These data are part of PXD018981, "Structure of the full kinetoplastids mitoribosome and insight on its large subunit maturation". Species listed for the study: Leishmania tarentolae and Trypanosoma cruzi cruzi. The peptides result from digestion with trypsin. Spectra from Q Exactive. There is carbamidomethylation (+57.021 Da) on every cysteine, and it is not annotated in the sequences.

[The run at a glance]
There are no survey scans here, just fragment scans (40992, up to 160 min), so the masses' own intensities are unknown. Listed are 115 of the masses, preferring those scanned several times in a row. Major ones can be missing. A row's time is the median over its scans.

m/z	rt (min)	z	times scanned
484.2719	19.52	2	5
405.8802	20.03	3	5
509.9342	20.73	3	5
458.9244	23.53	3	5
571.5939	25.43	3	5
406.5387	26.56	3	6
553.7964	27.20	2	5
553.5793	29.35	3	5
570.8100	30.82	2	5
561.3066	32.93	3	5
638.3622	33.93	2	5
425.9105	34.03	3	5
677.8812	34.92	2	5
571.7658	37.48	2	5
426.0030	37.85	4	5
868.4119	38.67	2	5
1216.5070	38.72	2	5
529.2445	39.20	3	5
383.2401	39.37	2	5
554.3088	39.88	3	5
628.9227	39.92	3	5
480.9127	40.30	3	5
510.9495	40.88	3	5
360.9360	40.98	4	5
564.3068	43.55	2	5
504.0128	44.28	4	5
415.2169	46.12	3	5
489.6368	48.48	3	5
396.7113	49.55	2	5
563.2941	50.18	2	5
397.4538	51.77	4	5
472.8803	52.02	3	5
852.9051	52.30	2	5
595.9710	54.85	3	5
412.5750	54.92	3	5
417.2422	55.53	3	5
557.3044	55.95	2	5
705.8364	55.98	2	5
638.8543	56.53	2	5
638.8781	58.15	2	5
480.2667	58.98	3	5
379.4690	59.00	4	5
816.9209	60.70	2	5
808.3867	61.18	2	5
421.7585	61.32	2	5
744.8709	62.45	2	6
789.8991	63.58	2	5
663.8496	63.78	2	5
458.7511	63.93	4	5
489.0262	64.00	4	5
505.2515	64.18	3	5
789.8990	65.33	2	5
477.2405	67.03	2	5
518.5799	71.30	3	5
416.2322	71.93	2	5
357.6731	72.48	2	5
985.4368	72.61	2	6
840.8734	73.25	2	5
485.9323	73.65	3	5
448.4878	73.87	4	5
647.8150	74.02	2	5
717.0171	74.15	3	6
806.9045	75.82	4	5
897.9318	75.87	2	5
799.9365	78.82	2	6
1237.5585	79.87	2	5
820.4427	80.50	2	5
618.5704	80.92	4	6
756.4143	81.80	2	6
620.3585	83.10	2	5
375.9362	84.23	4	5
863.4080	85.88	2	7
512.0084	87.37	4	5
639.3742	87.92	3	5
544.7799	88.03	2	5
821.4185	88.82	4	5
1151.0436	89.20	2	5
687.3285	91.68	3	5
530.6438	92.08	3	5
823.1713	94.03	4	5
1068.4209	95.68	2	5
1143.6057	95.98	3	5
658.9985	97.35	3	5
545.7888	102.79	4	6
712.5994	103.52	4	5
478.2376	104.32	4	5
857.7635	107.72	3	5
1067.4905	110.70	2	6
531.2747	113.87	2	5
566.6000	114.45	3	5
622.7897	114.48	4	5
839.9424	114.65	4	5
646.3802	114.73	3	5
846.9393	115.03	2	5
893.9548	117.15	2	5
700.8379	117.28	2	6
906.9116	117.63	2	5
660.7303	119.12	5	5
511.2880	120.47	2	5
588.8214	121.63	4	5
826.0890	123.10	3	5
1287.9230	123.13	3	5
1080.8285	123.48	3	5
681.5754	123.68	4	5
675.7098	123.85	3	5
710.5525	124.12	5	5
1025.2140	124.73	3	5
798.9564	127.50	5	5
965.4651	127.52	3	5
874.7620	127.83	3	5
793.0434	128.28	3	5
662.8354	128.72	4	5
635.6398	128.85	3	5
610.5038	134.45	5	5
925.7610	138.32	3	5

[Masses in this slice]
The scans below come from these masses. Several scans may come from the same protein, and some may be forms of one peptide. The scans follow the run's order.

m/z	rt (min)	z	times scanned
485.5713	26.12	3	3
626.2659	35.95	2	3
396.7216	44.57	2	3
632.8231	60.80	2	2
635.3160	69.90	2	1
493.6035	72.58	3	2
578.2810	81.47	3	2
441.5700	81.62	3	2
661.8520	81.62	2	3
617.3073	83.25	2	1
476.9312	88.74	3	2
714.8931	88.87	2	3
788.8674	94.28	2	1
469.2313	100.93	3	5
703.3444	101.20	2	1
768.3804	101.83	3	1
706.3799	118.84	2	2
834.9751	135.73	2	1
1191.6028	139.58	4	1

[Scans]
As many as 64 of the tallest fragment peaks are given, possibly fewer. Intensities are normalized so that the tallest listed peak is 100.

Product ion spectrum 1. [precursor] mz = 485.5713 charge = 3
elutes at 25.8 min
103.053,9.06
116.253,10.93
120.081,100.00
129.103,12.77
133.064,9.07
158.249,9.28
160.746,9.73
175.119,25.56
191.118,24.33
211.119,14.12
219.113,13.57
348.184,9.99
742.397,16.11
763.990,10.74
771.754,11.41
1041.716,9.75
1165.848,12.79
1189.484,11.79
Interpretation: unknown

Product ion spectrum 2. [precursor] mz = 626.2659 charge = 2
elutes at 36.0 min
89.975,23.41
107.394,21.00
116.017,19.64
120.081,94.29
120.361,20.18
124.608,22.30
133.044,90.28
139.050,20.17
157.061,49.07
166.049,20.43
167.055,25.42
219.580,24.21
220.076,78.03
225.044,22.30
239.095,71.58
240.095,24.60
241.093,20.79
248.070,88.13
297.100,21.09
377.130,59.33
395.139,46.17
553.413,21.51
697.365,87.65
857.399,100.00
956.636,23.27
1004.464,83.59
Interpretation: CSFCGSSYRK
P(correct): 0.90
Protein: Treble clef zinc finger domain-containing protein (LtaPh_1803400, A0A640KEX0)
Fragment annotation: 697.365 y6; 857.399 y7; 1004.464 y8; 248.070 b2; 395.139 b3; 377.130 b3-H2O; 133.044 a1; 220.076 a2; 120.081 immonium F

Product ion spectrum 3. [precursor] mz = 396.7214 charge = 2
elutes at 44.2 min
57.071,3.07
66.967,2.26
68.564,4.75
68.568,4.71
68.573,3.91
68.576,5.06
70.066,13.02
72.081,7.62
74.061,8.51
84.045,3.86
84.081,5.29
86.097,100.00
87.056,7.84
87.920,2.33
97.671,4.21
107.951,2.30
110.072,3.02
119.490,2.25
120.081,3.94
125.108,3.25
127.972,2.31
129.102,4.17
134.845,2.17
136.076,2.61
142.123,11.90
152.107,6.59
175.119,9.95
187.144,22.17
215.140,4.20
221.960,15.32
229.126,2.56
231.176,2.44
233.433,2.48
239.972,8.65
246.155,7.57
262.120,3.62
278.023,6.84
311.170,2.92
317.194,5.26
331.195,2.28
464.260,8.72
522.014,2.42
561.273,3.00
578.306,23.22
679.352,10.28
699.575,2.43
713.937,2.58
Interpretation: LTNFAAR
P(correct): 0.99
Protein: Treble clef zinc finger domain-containing protein (LtaPh_1803400, A0A640KEX0)
Fragment annotation: 175.119 y1; 246.155 y2; 317.194 y3; 464.260 y4; 578.306 y5; 679.352 y6; 215.140 b2; 229.126 y2-NH3; 561.273 y5-NH3; 311.170 b3-H2O; 187.144 a2; 262.120 internal-NF; 74.061 immonium T; 86.097 immonium L/I; 87.056 immonium N; 120.081 immonium F

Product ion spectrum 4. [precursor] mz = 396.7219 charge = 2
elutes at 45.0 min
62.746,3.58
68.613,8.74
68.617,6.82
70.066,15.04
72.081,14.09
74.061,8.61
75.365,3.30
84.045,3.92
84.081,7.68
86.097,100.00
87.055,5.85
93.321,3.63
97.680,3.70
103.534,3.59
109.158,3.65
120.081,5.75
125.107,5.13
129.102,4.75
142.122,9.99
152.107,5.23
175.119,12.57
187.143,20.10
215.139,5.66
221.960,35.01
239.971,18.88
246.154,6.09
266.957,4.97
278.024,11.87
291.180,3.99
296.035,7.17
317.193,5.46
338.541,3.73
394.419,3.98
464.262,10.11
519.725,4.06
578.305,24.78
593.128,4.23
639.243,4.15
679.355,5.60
The same precursor as scan 3. Shared peaks include that scan's b2, y1, y2, y3, y4, y5 and y6.
Interpretation: LTNFAAR
P(correct): 0.99
Protein: Treble clef zinc finger domain-containing protein (LtaPh_1803400, A0A640KEX0)
Fragment annotation: 175.119 y1; 246.154 y2; 317.193 y3; 464.262 y4; 578.305 y5; 679.355 y6; 215.139 b2; 187.143 a2; 74.061 immonium T; 86.097 immonium L/I; 87.055 immonium N; 120.081 immonium F

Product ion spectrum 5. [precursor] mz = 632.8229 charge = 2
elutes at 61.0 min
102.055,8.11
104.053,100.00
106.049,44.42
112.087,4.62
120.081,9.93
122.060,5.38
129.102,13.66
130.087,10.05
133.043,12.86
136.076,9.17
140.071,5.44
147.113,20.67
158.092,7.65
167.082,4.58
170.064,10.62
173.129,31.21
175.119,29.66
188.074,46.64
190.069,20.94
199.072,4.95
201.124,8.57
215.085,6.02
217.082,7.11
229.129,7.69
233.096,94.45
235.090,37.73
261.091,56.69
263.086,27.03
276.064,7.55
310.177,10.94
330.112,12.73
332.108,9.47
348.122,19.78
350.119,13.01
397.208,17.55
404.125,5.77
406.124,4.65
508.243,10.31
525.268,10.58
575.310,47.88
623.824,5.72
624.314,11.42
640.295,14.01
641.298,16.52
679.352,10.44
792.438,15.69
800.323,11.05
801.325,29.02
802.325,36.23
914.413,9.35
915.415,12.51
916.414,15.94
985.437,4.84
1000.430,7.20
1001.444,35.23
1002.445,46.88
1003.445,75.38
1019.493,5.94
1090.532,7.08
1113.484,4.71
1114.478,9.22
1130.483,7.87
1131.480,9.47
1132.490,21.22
Interpretation: DSNRLTNFAAR
P(correct): 0.99
Protein: Treble clef zinc finger domain-containing protein (LtaPh_1803400, A0A640KEX0)
Fragment annotation: 175.119 y1; 679.352 y6; 792.438 y7; 575.310 y10++; 1019.493 b9; 1090.532 b10; 158.092 y1-NH3; 229.129 y2-NH3; 623.824 parent-H2O++; 624.314 parent-NH3++; 112.087 immonium R-NH3; 120.081 immonium F

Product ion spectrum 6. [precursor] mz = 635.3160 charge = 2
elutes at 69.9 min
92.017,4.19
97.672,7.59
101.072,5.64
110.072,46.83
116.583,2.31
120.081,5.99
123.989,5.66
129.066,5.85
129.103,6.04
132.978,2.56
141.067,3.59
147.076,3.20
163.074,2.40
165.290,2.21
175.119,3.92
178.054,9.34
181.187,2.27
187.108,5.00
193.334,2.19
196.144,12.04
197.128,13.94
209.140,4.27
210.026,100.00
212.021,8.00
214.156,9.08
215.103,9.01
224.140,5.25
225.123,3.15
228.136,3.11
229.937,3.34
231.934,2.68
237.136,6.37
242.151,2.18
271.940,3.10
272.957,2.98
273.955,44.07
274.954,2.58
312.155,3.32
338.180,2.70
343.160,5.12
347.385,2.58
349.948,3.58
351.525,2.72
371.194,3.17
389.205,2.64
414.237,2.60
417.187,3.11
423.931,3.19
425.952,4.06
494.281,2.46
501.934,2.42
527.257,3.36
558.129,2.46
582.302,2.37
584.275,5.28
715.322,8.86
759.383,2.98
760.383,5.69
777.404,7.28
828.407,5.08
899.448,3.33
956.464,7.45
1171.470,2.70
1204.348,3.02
Interpretation: VDVGAIMGHNEK
P(correct): 0.99
Protein: Uncharacterized protein (LtaPh_3432800, A0A640KTP6)
Fragment annotation: 527.257 y4; 584.275 y5; 715.322 y6; 828.407 y7; 899.448 y8; 956.464 y9; 215.103 b2; 371.194 b4; 129.103 y1-H2O; 187.108 a2; 228.136 internal-VGA; 242.151 internal-GAI; 343.160 internal-DVGA; 110.072 immonium H

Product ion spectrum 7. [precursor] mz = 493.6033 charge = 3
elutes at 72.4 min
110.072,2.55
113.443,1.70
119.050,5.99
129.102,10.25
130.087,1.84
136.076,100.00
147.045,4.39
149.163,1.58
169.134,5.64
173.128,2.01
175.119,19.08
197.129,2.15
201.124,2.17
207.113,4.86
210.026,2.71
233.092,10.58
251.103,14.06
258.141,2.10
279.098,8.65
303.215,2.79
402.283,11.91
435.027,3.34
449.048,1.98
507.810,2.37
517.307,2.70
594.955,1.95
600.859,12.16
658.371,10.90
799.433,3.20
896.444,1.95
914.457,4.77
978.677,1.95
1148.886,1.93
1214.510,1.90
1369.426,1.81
Interpretation: YDSVIRDIDVKR
P(correct): 0.99
Protein: Treble clef zinc finger domain-containing protein (LtaPh_1803400, A0A640KEX0)
Fragment annotation: 175.119 y1; 303.215 y2; 402.283 y3; 517.307 y4; 507.810 y8++; 600.859 y10++; 658.371 y11++; 279.098 b2; 251.103 a2; 136.076 immonium Y

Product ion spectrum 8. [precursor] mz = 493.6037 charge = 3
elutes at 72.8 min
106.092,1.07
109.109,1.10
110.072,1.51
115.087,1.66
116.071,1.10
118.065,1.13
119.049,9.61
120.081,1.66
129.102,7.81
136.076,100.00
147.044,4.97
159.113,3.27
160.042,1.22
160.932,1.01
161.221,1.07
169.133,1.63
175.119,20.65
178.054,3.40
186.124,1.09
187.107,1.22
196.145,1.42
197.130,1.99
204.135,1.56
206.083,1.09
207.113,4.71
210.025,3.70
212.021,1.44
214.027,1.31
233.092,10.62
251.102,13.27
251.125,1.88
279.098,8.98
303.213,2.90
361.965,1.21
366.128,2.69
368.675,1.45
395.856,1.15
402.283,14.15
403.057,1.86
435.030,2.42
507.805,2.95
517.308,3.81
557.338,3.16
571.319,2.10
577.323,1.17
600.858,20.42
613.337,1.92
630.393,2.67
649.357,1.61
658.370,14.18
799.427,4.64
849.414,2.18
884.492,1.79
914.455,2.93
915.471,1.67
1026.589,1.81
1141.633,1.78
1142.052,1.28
The same precursor as scan 7 and at about the same time. Shared peaks include that scan's b2, y1, y2, y3, y4, y8++, y10++ and y11++.
Interpretation: YDSVIRDIDVKR
P(correct): 0.99
Protein: Treble clef zinc finger domain-containing protein (LtaPh_1803400, A0A640KEX0)
Fragment annotation: 175.119 y1; 303.213 y2; 402.283 y3; 517.308 y4; 630.393 y5; 507.805 y8++; 557.338 y9++; 600.858 y10++; 658.370 y11++; 279.098 b2; 366.128 b3; 849.414 b7; 884.492 y7-NH3; 251.102 a2; 159.113 internal-SV-CO; 187.107 internal-SV; 136.076 immonium Y

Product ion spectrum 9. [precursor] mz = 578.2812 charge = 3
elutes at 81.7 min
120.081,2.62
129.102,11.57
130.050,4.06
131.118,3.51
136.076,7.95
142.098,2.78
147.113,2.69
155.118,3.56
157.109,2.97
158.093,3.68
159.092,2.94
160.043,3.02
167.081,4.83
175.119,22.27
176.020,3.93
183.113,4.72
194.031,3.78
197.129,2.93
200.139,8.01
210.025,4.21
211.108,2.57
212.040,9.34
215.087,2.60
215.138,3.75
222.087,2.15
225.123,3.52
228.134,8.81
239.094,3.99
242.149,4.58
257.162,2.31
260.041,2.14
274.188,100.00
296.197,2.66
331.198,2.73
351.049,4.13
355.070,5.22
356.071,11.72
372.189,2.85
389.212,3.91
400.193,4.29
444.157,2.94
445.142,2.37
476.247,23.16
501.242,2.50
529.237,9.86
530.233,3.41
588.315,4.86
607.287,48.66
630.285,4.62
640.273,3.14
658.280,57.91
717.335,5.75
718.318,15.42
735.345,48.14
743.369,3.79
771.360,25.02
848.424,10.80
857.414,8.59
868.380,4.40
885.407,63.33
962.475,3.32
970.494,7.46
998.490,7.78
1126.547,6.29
Interpretation: RNEEELNIQMSDVR
P(correct): 0.99
Protein: Treble clef zinc finger domain-containing protein (LtaPh_1803400, A0A640KEX0)
Fragment annotation: 175.119 y1; 274.188 y2; 389.212 y3; 476.247 y4; 607.287 y5; 735.345 y6; 848.424 y7; 962.475 y8; 400.193 b3; 529.237 b4; 658.280 b5; 771.360 b6; 885.407 b7; 998.490 b8; 1126.547 b9; 157.109 y1-H2O; 158.093 y1-NH3; 257.162 y2-NH3; 372.189 y3-NH3; 717.335 y6-H2O; 718.318 y6-NH3; 640.273 b5-H2O; 868.380 b7-NH3; 501.242 a4; 630.285 a5; 743.369 a6; 857.414 a7; 970.494 a8; 200.139 internal-LN-CO; 228.134 internal-LN; 242.149 internal-IQ

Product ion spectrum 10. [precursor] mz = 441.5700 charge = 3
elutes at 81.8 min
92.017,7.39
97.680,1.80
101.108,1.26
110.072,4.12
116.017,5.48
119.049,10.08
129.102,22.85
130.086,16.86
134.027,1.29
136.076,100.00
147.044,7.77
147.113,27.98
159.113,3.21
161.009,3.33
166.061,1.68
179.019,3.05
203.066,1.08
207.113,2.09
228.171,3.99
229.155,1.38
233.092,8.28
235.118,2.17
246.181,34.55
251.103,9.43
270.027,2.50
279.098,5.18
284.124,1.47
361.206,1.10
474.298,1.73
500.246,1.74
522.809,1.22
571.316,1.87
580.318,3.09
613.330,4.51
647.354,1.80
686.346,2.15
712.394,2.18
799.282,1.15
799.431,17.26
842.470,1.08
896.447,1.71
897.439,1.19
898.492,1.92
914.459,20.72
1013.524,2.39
Relative to scan 7, this peptide measures about 156.10 Da lighter. The peaks in common include scan 7's b2. Moved by the same mass, divided by the ion's charge: that scan's y2 to 147.113 (y1 here), y3 to 246.181 (y2 here), y4 to 361.206 (y3 here), y10++ to 522.809 (y9++ here), y11++ to 580.318 (y10++ here).
Interpretation: YDSVIRDIDVK
P(correct): 0.99
Protein: Treble clef zinc finger domain-containing protein (LtaPh_1803400, A0A640KEX0)
Fragment annotation: 147.113 y1; 246.181 y2; 361.206 y3; 474.298 y4; 522.809 y9++; 580.318 y10++; 279.098 b2; 129.102 y1-H2O; 130.086 y1-NH3; 228.171 y2-H2O; 229.155 y2-NH3; 571.316 y5-H2O; 251.103 a2; 203.066 internal-DS; 500.246 internal-RDID; 101.108 immonium K; 136.076 immonium Y

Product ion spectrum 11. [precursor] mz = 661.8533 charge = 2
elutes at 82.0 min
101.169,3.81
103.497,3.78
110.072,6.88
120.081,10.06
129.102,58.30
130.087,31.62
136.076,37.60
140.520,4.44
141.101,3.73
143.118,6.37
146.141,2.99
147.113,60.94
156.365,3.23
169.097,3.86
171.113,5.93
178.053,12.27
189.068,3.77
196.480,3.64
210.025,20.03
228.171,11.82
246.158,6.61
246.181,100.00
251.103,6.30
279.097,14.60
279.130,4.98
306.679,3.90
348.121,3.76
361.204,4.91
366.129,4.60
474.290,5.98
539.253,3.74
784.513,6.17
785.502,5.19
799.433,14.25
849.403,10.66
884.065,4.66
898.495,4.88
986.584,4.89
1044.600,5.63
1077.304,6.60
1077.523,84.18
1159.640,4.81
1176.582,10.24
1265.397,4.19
The same neutral mass as scan 10, at another charge and at about the same time. The peaks in common include that scan's b2, y1, y2, y3 and y4.
Interpretation: YDSVIRDIDVK
P(correct): 0.99
Protein: Treble clef zinc finger domain-containing protein (LtaPh_1803400, A0A640KEX0)
Fragment annotation: 147.113 y1; 246.181 y2; 361.204 y3; 474.290 y4; 1044.600 y9; 1159.640 y10; 279.097 b2; 366.129 b3; 849.403 b7; 1077.523 b9; 1176.582 b10; 129.102 y1-H2O; 130.087 y1-NH3; 228.171 y2-H2O; 348.121 b3-H2O; 251.103 a2; 136.076 immonium Y

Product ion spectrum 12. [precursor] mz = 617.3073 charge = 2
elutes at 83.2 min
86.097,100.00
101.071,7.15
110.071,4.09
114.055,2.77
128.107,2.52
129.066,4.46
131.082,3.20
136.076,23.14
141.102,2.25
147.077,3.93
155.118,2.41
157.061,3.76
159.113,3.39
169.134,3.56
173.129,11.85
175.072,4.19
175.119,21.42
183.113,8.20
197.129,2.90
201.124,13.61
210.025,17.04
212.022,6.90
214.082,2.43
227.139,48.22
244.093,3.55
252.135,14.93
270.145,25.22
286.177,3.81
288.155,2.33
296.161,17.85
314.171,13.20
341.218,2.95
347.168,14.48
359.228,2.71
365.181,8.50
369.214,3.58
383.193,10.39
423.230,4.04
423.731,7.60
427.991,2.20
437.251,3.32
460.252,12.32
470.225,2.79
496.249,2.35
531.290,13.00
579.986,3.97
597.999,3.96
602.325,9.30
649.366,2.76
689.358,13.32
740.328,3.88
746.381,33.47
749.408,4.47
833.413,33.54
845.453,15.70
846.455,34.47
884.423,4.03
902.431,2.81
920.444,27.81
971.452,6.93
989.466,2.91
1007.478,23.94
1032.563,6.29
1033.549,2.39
Interpretation: [+42.0106]-ALSSSGSAALGDR
P(correct): 0.99
Protein: Uncharacterized protein (LtaPh_3432800, A0A640KTP6)
Fragment annotation: 175.119 y1; 347.168 y3; 460.252 y4; 531.290 y5; 602.325 y6; 689.358 y7; 746.381 y8; 833.413 y9; 920.444 y10; 1007.478 y11; 114.055 b1; 227.139 b2; 314.171 b3; 365.181 y8-NH3++; 902.431 y10-H2O; 989.466 y11-H2O; 296.161 b3-H2O; 383.193 b4-H2O; 470.225 b5-H2O; 286.177 a3; 147.077 internal-SS-CO; 157.061 internal-SS-H2O; 173.129 internal-LS-CO; 175.072 internal-SS; 183.113 internal-LS-H2O; 201.124 internal-LS; 270.145 internal-LSS-H2O; 288.155 internal-LSS; 86.097 immonium L/I

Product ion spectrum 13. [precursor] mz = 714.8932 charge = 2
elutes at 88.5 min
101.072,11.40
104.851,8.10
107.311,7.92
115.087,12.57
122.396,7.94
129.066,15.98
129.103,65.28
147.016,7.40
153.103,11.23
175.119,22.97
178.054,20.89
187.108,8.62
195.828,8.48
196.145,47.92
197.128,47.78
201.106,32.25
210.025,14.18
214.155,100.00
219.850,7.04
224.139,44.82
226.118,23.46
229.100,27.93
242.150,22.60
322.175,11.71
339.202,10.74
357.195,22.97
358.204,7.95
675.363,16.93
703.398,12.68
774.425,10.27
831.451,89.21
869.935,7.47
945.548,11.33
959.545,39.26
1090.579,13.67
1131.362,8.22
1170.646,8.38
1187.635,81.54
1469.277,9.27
Interpretation: QLPMKGVNWVTR
P(correct): 0.99
Protein: Treble clef zinc finger domain-containing protein (LtaPh_1803400, A0A640KEX0)
Fragment annotation: 175.119 y1; 675.363 y5; 774.425 y6; 831.451 y7; 959.545 y8; 1090.579 y9; 1187.635 y10; 242.150 b2; 339.202 b3; 358.204 y3-NH3; 224.139 b2-H2O; 322.175 b3-NH3; 101.072 a1; 214.155 a2; 201.106 internal-PM-CO; 229.100 internal-PM; 357.195 internal-PMK

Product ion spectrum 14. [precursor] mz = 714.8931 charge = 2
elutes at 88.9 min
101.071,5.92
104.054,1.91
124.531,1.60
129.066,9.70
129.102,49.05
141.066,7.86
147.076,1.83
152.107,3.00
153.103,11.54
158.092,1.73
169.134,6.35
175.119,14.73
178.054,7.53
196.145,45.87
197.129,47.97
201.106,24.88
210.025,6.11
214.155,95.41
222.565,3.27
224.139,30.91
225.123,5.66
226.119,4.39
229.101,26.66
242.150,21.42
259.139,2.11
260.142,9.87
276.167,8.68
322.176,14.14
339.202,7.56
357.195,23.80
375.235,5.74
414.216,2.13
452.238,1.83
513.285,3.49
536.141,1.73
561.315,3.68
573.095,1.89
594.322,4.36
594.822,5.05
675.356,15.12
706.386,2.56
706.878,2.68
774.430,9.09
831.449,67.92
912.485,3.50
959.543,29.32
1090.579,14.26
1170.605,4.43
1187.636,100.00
Same precursor as scan 13 and at about the same time. Shared peaks include that scan's b3, y1, y5, y6, y7, y8, y9 and y10.
Interpretation: QLPMKGVNWVTR
P(correct): 0.99
Protein: Treble clef zinc finger domain-containing protein (LtaPh_1803400, A0A640KEX0)
Fragment annotation: 175.119 y1; 276.167 y2; 375.235 y3; 561.315 y4; 675.356 y5; 774.430 y6; 831.449 y7; 959.543 y8; 1090.579 y9; 1187.636 y10; 594.322 y10++; 242.150 b2; 339.202 b3; 158.092 y1-NH3; 259.139 y2-NH3; 1170.605 y10-NH3; 224.139 b2-H2O; 225.123 b2-NH3; 322.176 b3-NH3; 452.238 b4-H2O; 101.071 a1; 214.155 a2; 706.386 parent-NH3++; 201.106 internal-PM-CO; 229.101 internal-PM; 260.142 internal-MK; 357.195 internal-PMK; 414.216 internal-PMKG; 513.285 internal-PMKGV; 104.054 immonium M; 594.822 y10++ 13C

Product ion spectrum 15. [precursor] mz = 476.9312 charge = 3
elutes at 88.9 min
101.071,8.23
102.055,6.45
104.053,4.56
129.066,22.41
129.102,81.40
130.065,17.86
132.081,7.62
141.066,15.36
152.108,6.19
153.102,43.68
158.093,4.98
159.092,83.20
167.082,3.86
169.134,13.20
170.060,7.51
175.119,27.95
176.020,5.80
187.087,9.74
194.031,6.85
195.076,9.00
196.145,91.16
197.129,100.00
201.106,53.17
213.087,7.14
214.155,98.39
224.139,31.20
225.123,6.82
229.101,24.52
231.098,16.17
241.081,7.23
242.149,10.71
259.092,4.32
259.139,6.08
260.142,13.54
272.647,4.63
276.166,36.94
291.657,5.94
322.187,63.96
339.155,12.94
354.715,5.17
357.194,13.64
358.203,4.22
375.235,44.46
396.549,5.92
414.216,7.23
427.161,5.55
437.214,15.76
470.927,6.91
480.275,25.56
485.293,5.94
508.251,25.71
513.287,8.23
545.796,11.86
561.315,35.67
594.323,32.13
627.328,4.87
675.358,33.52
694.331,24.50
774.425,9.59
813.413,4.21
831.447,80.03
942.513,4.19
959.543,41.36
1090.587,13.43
Same neutral mass as scan 13, in a different charge state and at about the same time. Recurring here: that scan's b2, y1, y5, y6, y7, y8 and y9.
Interpretation: QLPMKGVNWVTR
P(correct): 0.99
Protein: Treble clef zinc finger domain-containing protein (LtaPh_1803400, A0A640KEX0)
Fragment annotation: 175.119 y1; 276.166 y2; 375.235 y3; 561.315 y4; 675.358 y5; 774.425 y6; 831.447 y7; 959.543 y8; 480.275 y8++; 1090.587 y9; 545.796 y9++; 594.323 y10++; 396.549 y10+++; 242.149 b2; 158.093 y1-NH3; 259.139 y2-NH3; 272.647 y4-NH3++; 942.513 y8-NH3; 224.139 b2-H2O; 225.123 b2-NH3; 101.071 a1; 214.155 a2; 470.927 parent-H2O+++; 201.106 internal-PM-CO; 229.101 internal-PM; 260.142 internal-MK; 357.194 internal-PMK; 414.216 internal-PMKG; 513.287 internal-PMKGV; 627.328 internal-PMKGVN; 104.053 immonium M; 159.092 immonium W

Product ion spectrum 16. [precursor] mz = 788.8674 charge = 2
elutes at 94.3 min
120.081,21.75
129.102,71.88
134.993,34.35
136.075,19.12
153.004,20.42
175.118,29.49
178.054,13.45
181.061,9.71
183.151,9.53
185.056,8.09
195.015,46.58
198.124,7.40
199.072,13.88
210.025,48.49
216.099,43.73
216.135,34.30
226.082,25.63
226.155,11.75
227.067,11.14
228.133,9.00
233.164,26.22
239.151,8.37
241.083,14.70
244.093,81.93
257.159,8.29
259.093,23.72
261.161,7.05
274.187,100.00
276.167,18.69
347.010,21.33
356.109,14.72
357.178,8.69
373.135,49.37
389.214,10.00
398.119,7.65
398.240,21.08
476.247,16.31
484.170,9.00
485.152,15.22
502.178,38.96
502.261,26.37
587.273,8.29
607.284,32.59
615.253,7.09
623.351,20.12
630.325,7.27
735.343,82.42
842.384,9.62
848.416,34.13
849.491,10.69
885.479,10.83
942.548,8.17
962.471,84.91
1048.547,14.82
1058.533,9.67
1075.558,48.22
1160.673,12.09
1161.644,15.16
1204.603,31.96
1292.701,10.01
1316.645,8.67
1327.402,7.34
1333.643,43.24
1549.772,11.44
Against scan 9, the neutral mass is about 156.10 Da lighter. Shared peaks include that scan's y1, y2, y3, y4, y5, y6, y7 and y8. Moved by the same mass: scan 9's b3 to 244.093 (b2 here), b4 to 373.135 (b3 here), b5 to 502.178 (b4 here), b6 to 615.253 (b5 here), b8 to 842.384 (b7 here).
Interpretation: NEEELNIQMSDVR
P(correct): 0.99
Protein: Treble clef zinc finger domain-containing protein (LtaPh_1803400, A0A640KEX0)
Fragment annotation: 175.118 y1; 274.187 y2; 389.214 y3; 476.247 y4; 607.284 y5; 735.343 y6; 848.416 y7; 962.471 y8; 1075.558 y9; 1204.603 y10; 1333.643 y11; 244.093 b2; 373.135 b3; 502.178 b4; 615.253 b5; 842.384 b7; 257.159 y2-NH3; 1058.533 y9-NH3; 226.082 b2-H2O; 227.067 b2-NH3; 356.109 b3-NH3; 484.170 b4-H2O; 485.152 b4-NH3; 216.099 a2; 228.133 internal-LN; 241.083 internal-EE-H2O; 259.093 internal-EE; 357.178 internal-ELN

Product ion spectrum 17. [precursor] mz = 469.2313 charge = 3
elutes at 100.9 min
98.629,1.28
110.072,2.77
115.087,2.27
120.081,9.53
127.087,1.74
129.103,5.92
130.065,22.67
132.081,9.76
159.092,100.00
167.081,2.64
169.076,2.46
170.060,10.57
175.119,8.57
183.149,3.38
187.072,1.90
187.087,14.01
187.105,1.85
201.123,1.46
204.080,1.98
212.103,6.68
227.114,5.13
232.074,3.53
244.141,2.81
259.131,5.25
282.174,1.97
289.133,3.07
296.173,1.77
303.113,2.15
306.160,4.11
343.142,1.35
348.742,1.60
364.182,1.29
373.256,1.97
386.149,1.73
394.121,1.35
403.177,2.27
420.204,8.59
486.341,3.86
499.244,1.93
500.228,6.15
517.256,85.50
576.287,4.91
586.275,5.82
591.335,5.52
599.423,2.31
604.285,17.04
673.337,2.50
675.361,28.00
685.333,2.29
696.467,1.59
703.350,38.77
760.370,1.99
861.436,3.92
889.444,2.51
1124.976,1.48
Interpretation: SRWSSVWPNMR
P(correct): 0.99
Protein: Treble clef zinc finger domain-containing protein (LtaPh_1803400, A0A640KEX0)
Fragment annotation: 175.119 y1; 306.160 y2; 420.204 y3; 244.141 b2; 517.256 b4; 259.131 b4++; 604.285 b5; 703.350 b6; 889.444 b7; 289.133 y2-NH3; 403.177 y3-NH3; 227.114 b2-NH3; 499.244 b4-H2O; 500.228 b4-NH3; 586.275 b5-H2O; 576.287 a5; 675.361 a6; 861.436 a7; 212.103 internal-PN; 343.142 internal-PNM; 159.092 immonium W

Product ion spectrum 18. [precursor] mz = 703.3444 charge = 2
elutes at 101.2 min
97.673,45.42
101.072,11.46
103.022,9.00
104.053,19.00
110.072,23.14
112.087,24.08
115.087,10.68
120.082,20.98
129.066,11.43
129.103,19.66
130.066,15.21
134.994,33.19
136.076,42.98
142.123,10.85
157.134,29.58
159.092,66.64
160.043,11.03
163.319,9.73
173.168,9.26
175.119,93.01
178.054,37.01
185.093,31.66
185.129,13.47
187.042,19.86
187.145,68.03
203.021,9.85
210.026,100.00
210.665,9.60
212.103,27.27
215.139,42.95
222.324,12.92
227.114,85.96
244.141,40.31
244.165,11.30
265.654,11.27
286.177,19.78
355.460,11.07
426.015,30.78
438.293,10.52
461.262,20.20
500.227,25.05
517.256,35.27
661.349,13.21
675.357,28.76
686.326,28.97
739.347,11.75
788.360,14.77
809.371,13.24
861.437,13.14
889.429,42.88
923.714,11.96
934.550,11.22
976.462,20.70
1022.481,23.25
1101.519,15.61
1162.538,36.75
The same neutral mass as scan 17, in a different charge state and at about the same time. The peaks in common include scan 17's b2, b4, b7 and y1.
Interpretation: SRWSSVWPNMR
P(correct): 0.99
Protein: Treble clef zinc finger domain-containing protein (LtaPh_1803400, A0A640KEX0)
Fragment annotation: 175.119 y1; 976.462 y8; 1162.538 y9; 244.141 b2; 517.256 b4; 889.429 b7; 227.114 b2-NH3; 500.227 b4-NH3; 686.326 b6-NH3; 861.437 a7; 104.053 immonium M; 112.087 immonium R-NH3; 159.092 immonium W

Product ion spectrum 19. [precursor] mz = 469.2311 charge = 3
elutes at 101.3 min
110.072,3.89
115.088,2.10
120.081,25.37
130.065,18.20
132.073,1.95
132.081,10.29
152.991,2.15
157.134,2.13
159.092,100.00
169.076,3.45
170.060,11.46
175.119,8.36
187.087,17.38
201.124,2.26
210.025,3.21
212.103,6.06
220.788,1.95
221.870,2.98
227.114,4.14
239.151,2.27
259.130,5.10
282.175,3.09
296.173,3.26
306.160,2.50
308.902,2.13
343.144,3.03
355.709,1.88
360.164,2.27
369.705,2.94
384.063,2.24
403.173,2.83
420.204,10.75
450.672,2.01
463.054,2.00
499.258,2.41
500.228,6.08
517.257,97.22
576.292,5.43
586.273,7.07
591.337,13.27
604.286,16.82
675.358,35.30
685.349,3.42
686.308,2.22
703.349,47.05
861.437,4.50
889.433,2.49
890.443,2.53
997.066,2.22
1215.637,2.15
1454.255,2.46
The same precursor as scan 17 and at about the same time. The peaks in common include that scan's b4, b4++, b5, b6, b7, y1, y2 and y3.
Interpretation: SRWSSVWPNMR
P(correct): 0.99
Protein: Treble clef zinc finger domain-containing protein (LtaPh_1803400, A0A640KEX0)
Fragment annotation: 175.119 y1; 306.160 y2; 420.204 y3; 517.257 b4; 259.130 b4++; 604.286 b5; 703.349 b6; 889.433 b7; 403.173 y3-NH3; 686.308 y5-NH3; 227.114 b2-NH3; 500.228 b4-NH3; 586.273 b5-H2O; 685.349 b6-H2O; 576.292 a5; 675.358 a6; 861.437 a7; 212.103 internal-PN; 343.144 internal-PNM; 159.092 immonium W; 890.443 b7 13C

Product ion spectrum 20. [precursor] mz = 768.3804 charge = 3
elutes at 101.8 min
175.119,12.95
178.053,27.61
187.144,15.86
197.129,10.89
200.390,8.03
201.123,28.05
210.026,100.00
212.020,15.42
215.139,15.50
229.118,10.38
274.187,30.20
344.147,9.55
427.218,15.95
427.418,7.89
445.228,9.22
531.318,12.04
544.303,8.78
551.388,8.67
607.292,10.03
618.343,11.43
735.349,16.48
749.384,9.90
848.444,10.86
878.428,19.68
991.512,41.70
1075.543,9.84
Against scan 9, this peptide measures about 570.30 Da heavier. The peaks in common include that scan's y1, y2, y5, y6 and y7.
Interpretation: DIDVKRNEEELNIQMSDVR
P(correct): 0.90
Protein: Treble clef zinc finger domain-containing protein (LtaPh_1803400, A0A640KEX0)
Fragment annotation: 175.119 y1; 274.187 y2; 607.292 y5; 735.349 y6; 848.444 y7; 1075.543 y9; 229.118 b2; 344.147 b3; 201.123 a2
Probable second peptide in the scan: LTETVLEMSPTSVK/2 at m/z 767.91, with 215.139 b2; 445.228 b4; 531.318 y5; 544.303 b5; 618.343 y6; 749.384 y7; 878.428 y8; 991.512 y9

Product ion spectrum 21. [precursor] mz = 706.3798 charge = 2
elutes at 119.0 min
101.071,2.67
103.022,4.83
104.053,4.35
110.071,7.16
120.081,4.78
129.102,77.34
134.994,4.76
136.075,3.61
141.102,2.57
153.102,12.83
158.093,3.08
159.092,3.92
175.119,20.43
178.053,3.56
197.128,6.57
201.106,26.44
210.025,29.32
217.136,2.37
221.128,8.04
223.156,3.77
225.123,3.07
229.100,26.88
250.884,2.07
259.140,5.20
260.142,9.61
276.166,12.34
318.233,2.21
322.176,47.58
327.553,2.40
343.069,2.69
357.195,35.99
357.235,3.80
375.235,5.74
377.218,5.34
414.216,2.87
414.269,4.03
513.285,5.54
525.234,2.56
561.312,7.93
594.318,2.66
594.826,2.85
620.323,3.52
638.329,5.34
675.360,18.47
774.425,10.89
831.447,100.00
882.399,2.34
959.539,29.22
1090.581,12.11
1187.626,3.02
Against scan 14, this peptide measures about 17.03 Da lighter. Recurring here: that scan's y4, y5, y6, y7, y8, y9, y10 and y10++. Shifted by that mass: scan 14's b2 to 225.123, b3 to 322.176.
Interpretation: [-17.0265]-QLPMKGVNWVTR
P(correct): 0.99
Protein: Treble clef zinc finger domain-containing protein (LtaPh_1803400, A0A640KEX0)
Fragment annotation: 175.119 y1; 276.166 y2; 375.235 y3; 561.312 y4; 675.360 y5; 774.425 y6; 831.447 y7; 959.539 y8; 1090.581 y9; 1187.626 y10; 594.318 y10++; 225.123 b2; 322.176 b3; 638.329 b6; 158.093 y1-NH3; 259.140 y2-NH3; 620.323 b6-H2O; 197.128 a2; 201.106 internal-PM-CO; 229.100 internal-PM; 260.142 internal-MK; 357.195 internal-PMK; 414.216 internal-PMKG; 513.285 internal-PMKGV; 101.071 immonium Q; 104.053 immonium M; 159.092 immonium W

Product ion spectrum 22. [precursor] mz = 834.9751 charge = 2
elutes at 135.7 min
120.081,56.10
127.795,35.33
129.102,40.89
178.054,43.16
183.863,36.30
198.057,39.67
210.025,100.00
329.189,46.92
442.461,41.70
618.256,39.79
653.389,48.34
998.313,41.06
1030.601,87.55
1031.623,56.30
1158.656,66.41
Interpretation: VPNSLQSLQLFLGPR
P(correct): 0.60
Close rivals: none of these [0.40]
Protein: Major vault protein (LtaPh_0500700, A0A640KE01), if the peptide is right
Fragment annotation: 329.189 y3; 1030.601 y9; 1158.656 y10; 120.081 immonium F

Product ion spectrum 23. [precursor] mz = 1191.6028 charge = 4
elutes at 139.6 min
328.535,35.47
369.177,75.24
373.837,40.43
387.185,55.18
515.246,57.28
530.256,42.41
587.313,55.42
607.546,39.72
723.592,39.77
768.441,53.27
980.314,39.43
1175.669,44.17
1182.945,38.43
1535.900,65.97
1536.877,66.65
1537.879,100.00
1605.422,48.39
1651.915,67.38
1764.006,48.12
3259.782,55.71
Interpretation: no reliable match

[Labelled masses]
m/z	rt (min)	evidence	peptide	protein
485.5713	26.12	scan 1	no label	-
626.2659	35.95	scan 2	CSFCGSSYRK	Treble clef zinc finger domain-containing protein (A0A640KEX0)
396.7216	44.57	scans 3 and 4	LTNFAAR	Treble clef zinc finger domain-containing protein (A0A640KEX0)
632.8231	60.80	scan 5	DSNRLTNFAAR	Treble clef zinc finger domain-containing protein (A0A640KEX0)
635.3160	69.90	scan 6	VDVGAIMGHNEK	Uncharacterized protein (A0A640KTP6)
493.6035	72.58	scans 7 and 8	YDSVIRDIDVKR	Treble clef zinc finger domain-containing protein (A0A640KEX0)
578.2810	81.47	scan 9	RNEEELNIQMSDVR	Treble clef zinc finger domain-containing protein (A0A640KEX0)
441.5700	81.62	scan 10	YDSVIRDIDVK	Treble clef zinc finger domain-containing protein (A0A640KEX0)
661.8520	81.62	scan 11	YDSVIRDIDVK	Treble clef zinc finger domain-containing protein (A0A640KEX0)
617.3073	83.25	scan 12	[+42.0106]-ALSSSGSAALGDR	Uncharacterized protein (A0A640KTP6)
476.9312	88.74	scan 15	QLPMKGVNWVTR	Treble clef zinc finger domain-containing protein (A0A640KEX0)
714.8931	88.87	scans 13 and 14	QLPMKGVNWVTR	Treble clef zinc finger domain-containing protein (A0A640KEX0)
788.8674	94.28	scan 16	NEEELNIQMSDVR	Treble clef zinc finger domain-containing protein (A0A640KEX0)
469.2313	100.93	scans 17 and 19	SRWSSVWPNMR	Treble clef zinc finger domain-containing protein (A0A640KEX0)
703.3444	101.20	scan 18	SRWSSVWPNMR	Treble clef zinc finger domain-containing protein (A0A640KEX0)
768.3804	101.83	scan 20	DIDVKRNEEELNIQMSDVR	Treble clef zinc finger domain-containing protein (A0A640KEX0)
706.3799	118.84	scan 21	[-17.0265]-QLPMKGVNWVTR	Treble clef zinc finger domain-containing protein (A0A640KEX0)
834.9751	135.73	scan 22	VPNSLQSLQLFLGPR (uncertain)	Major vault protein (A0A640KE01), if the peptide is right
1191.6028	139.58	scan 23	no label	-

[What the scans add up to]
- Scans 2, 3, 4, 5, 7, 8, 9, 10, 11, 13, 14, 15, 16, 17, 18, 19, 20 and 21: 10 peptides of Treble clef zinc finger domain-containing protein (LtaPh_1803400, A0A640KEX0). These scans cover residues 17-27, 40-87 and 98-107 of its 259 residues.
- Scans 6 and 12: 2 peptides of Uncharacterized protein (LtaPh_3432800, A0A640KTP6). These scans cover residues 2-14 and 93-104 of its 150 residues.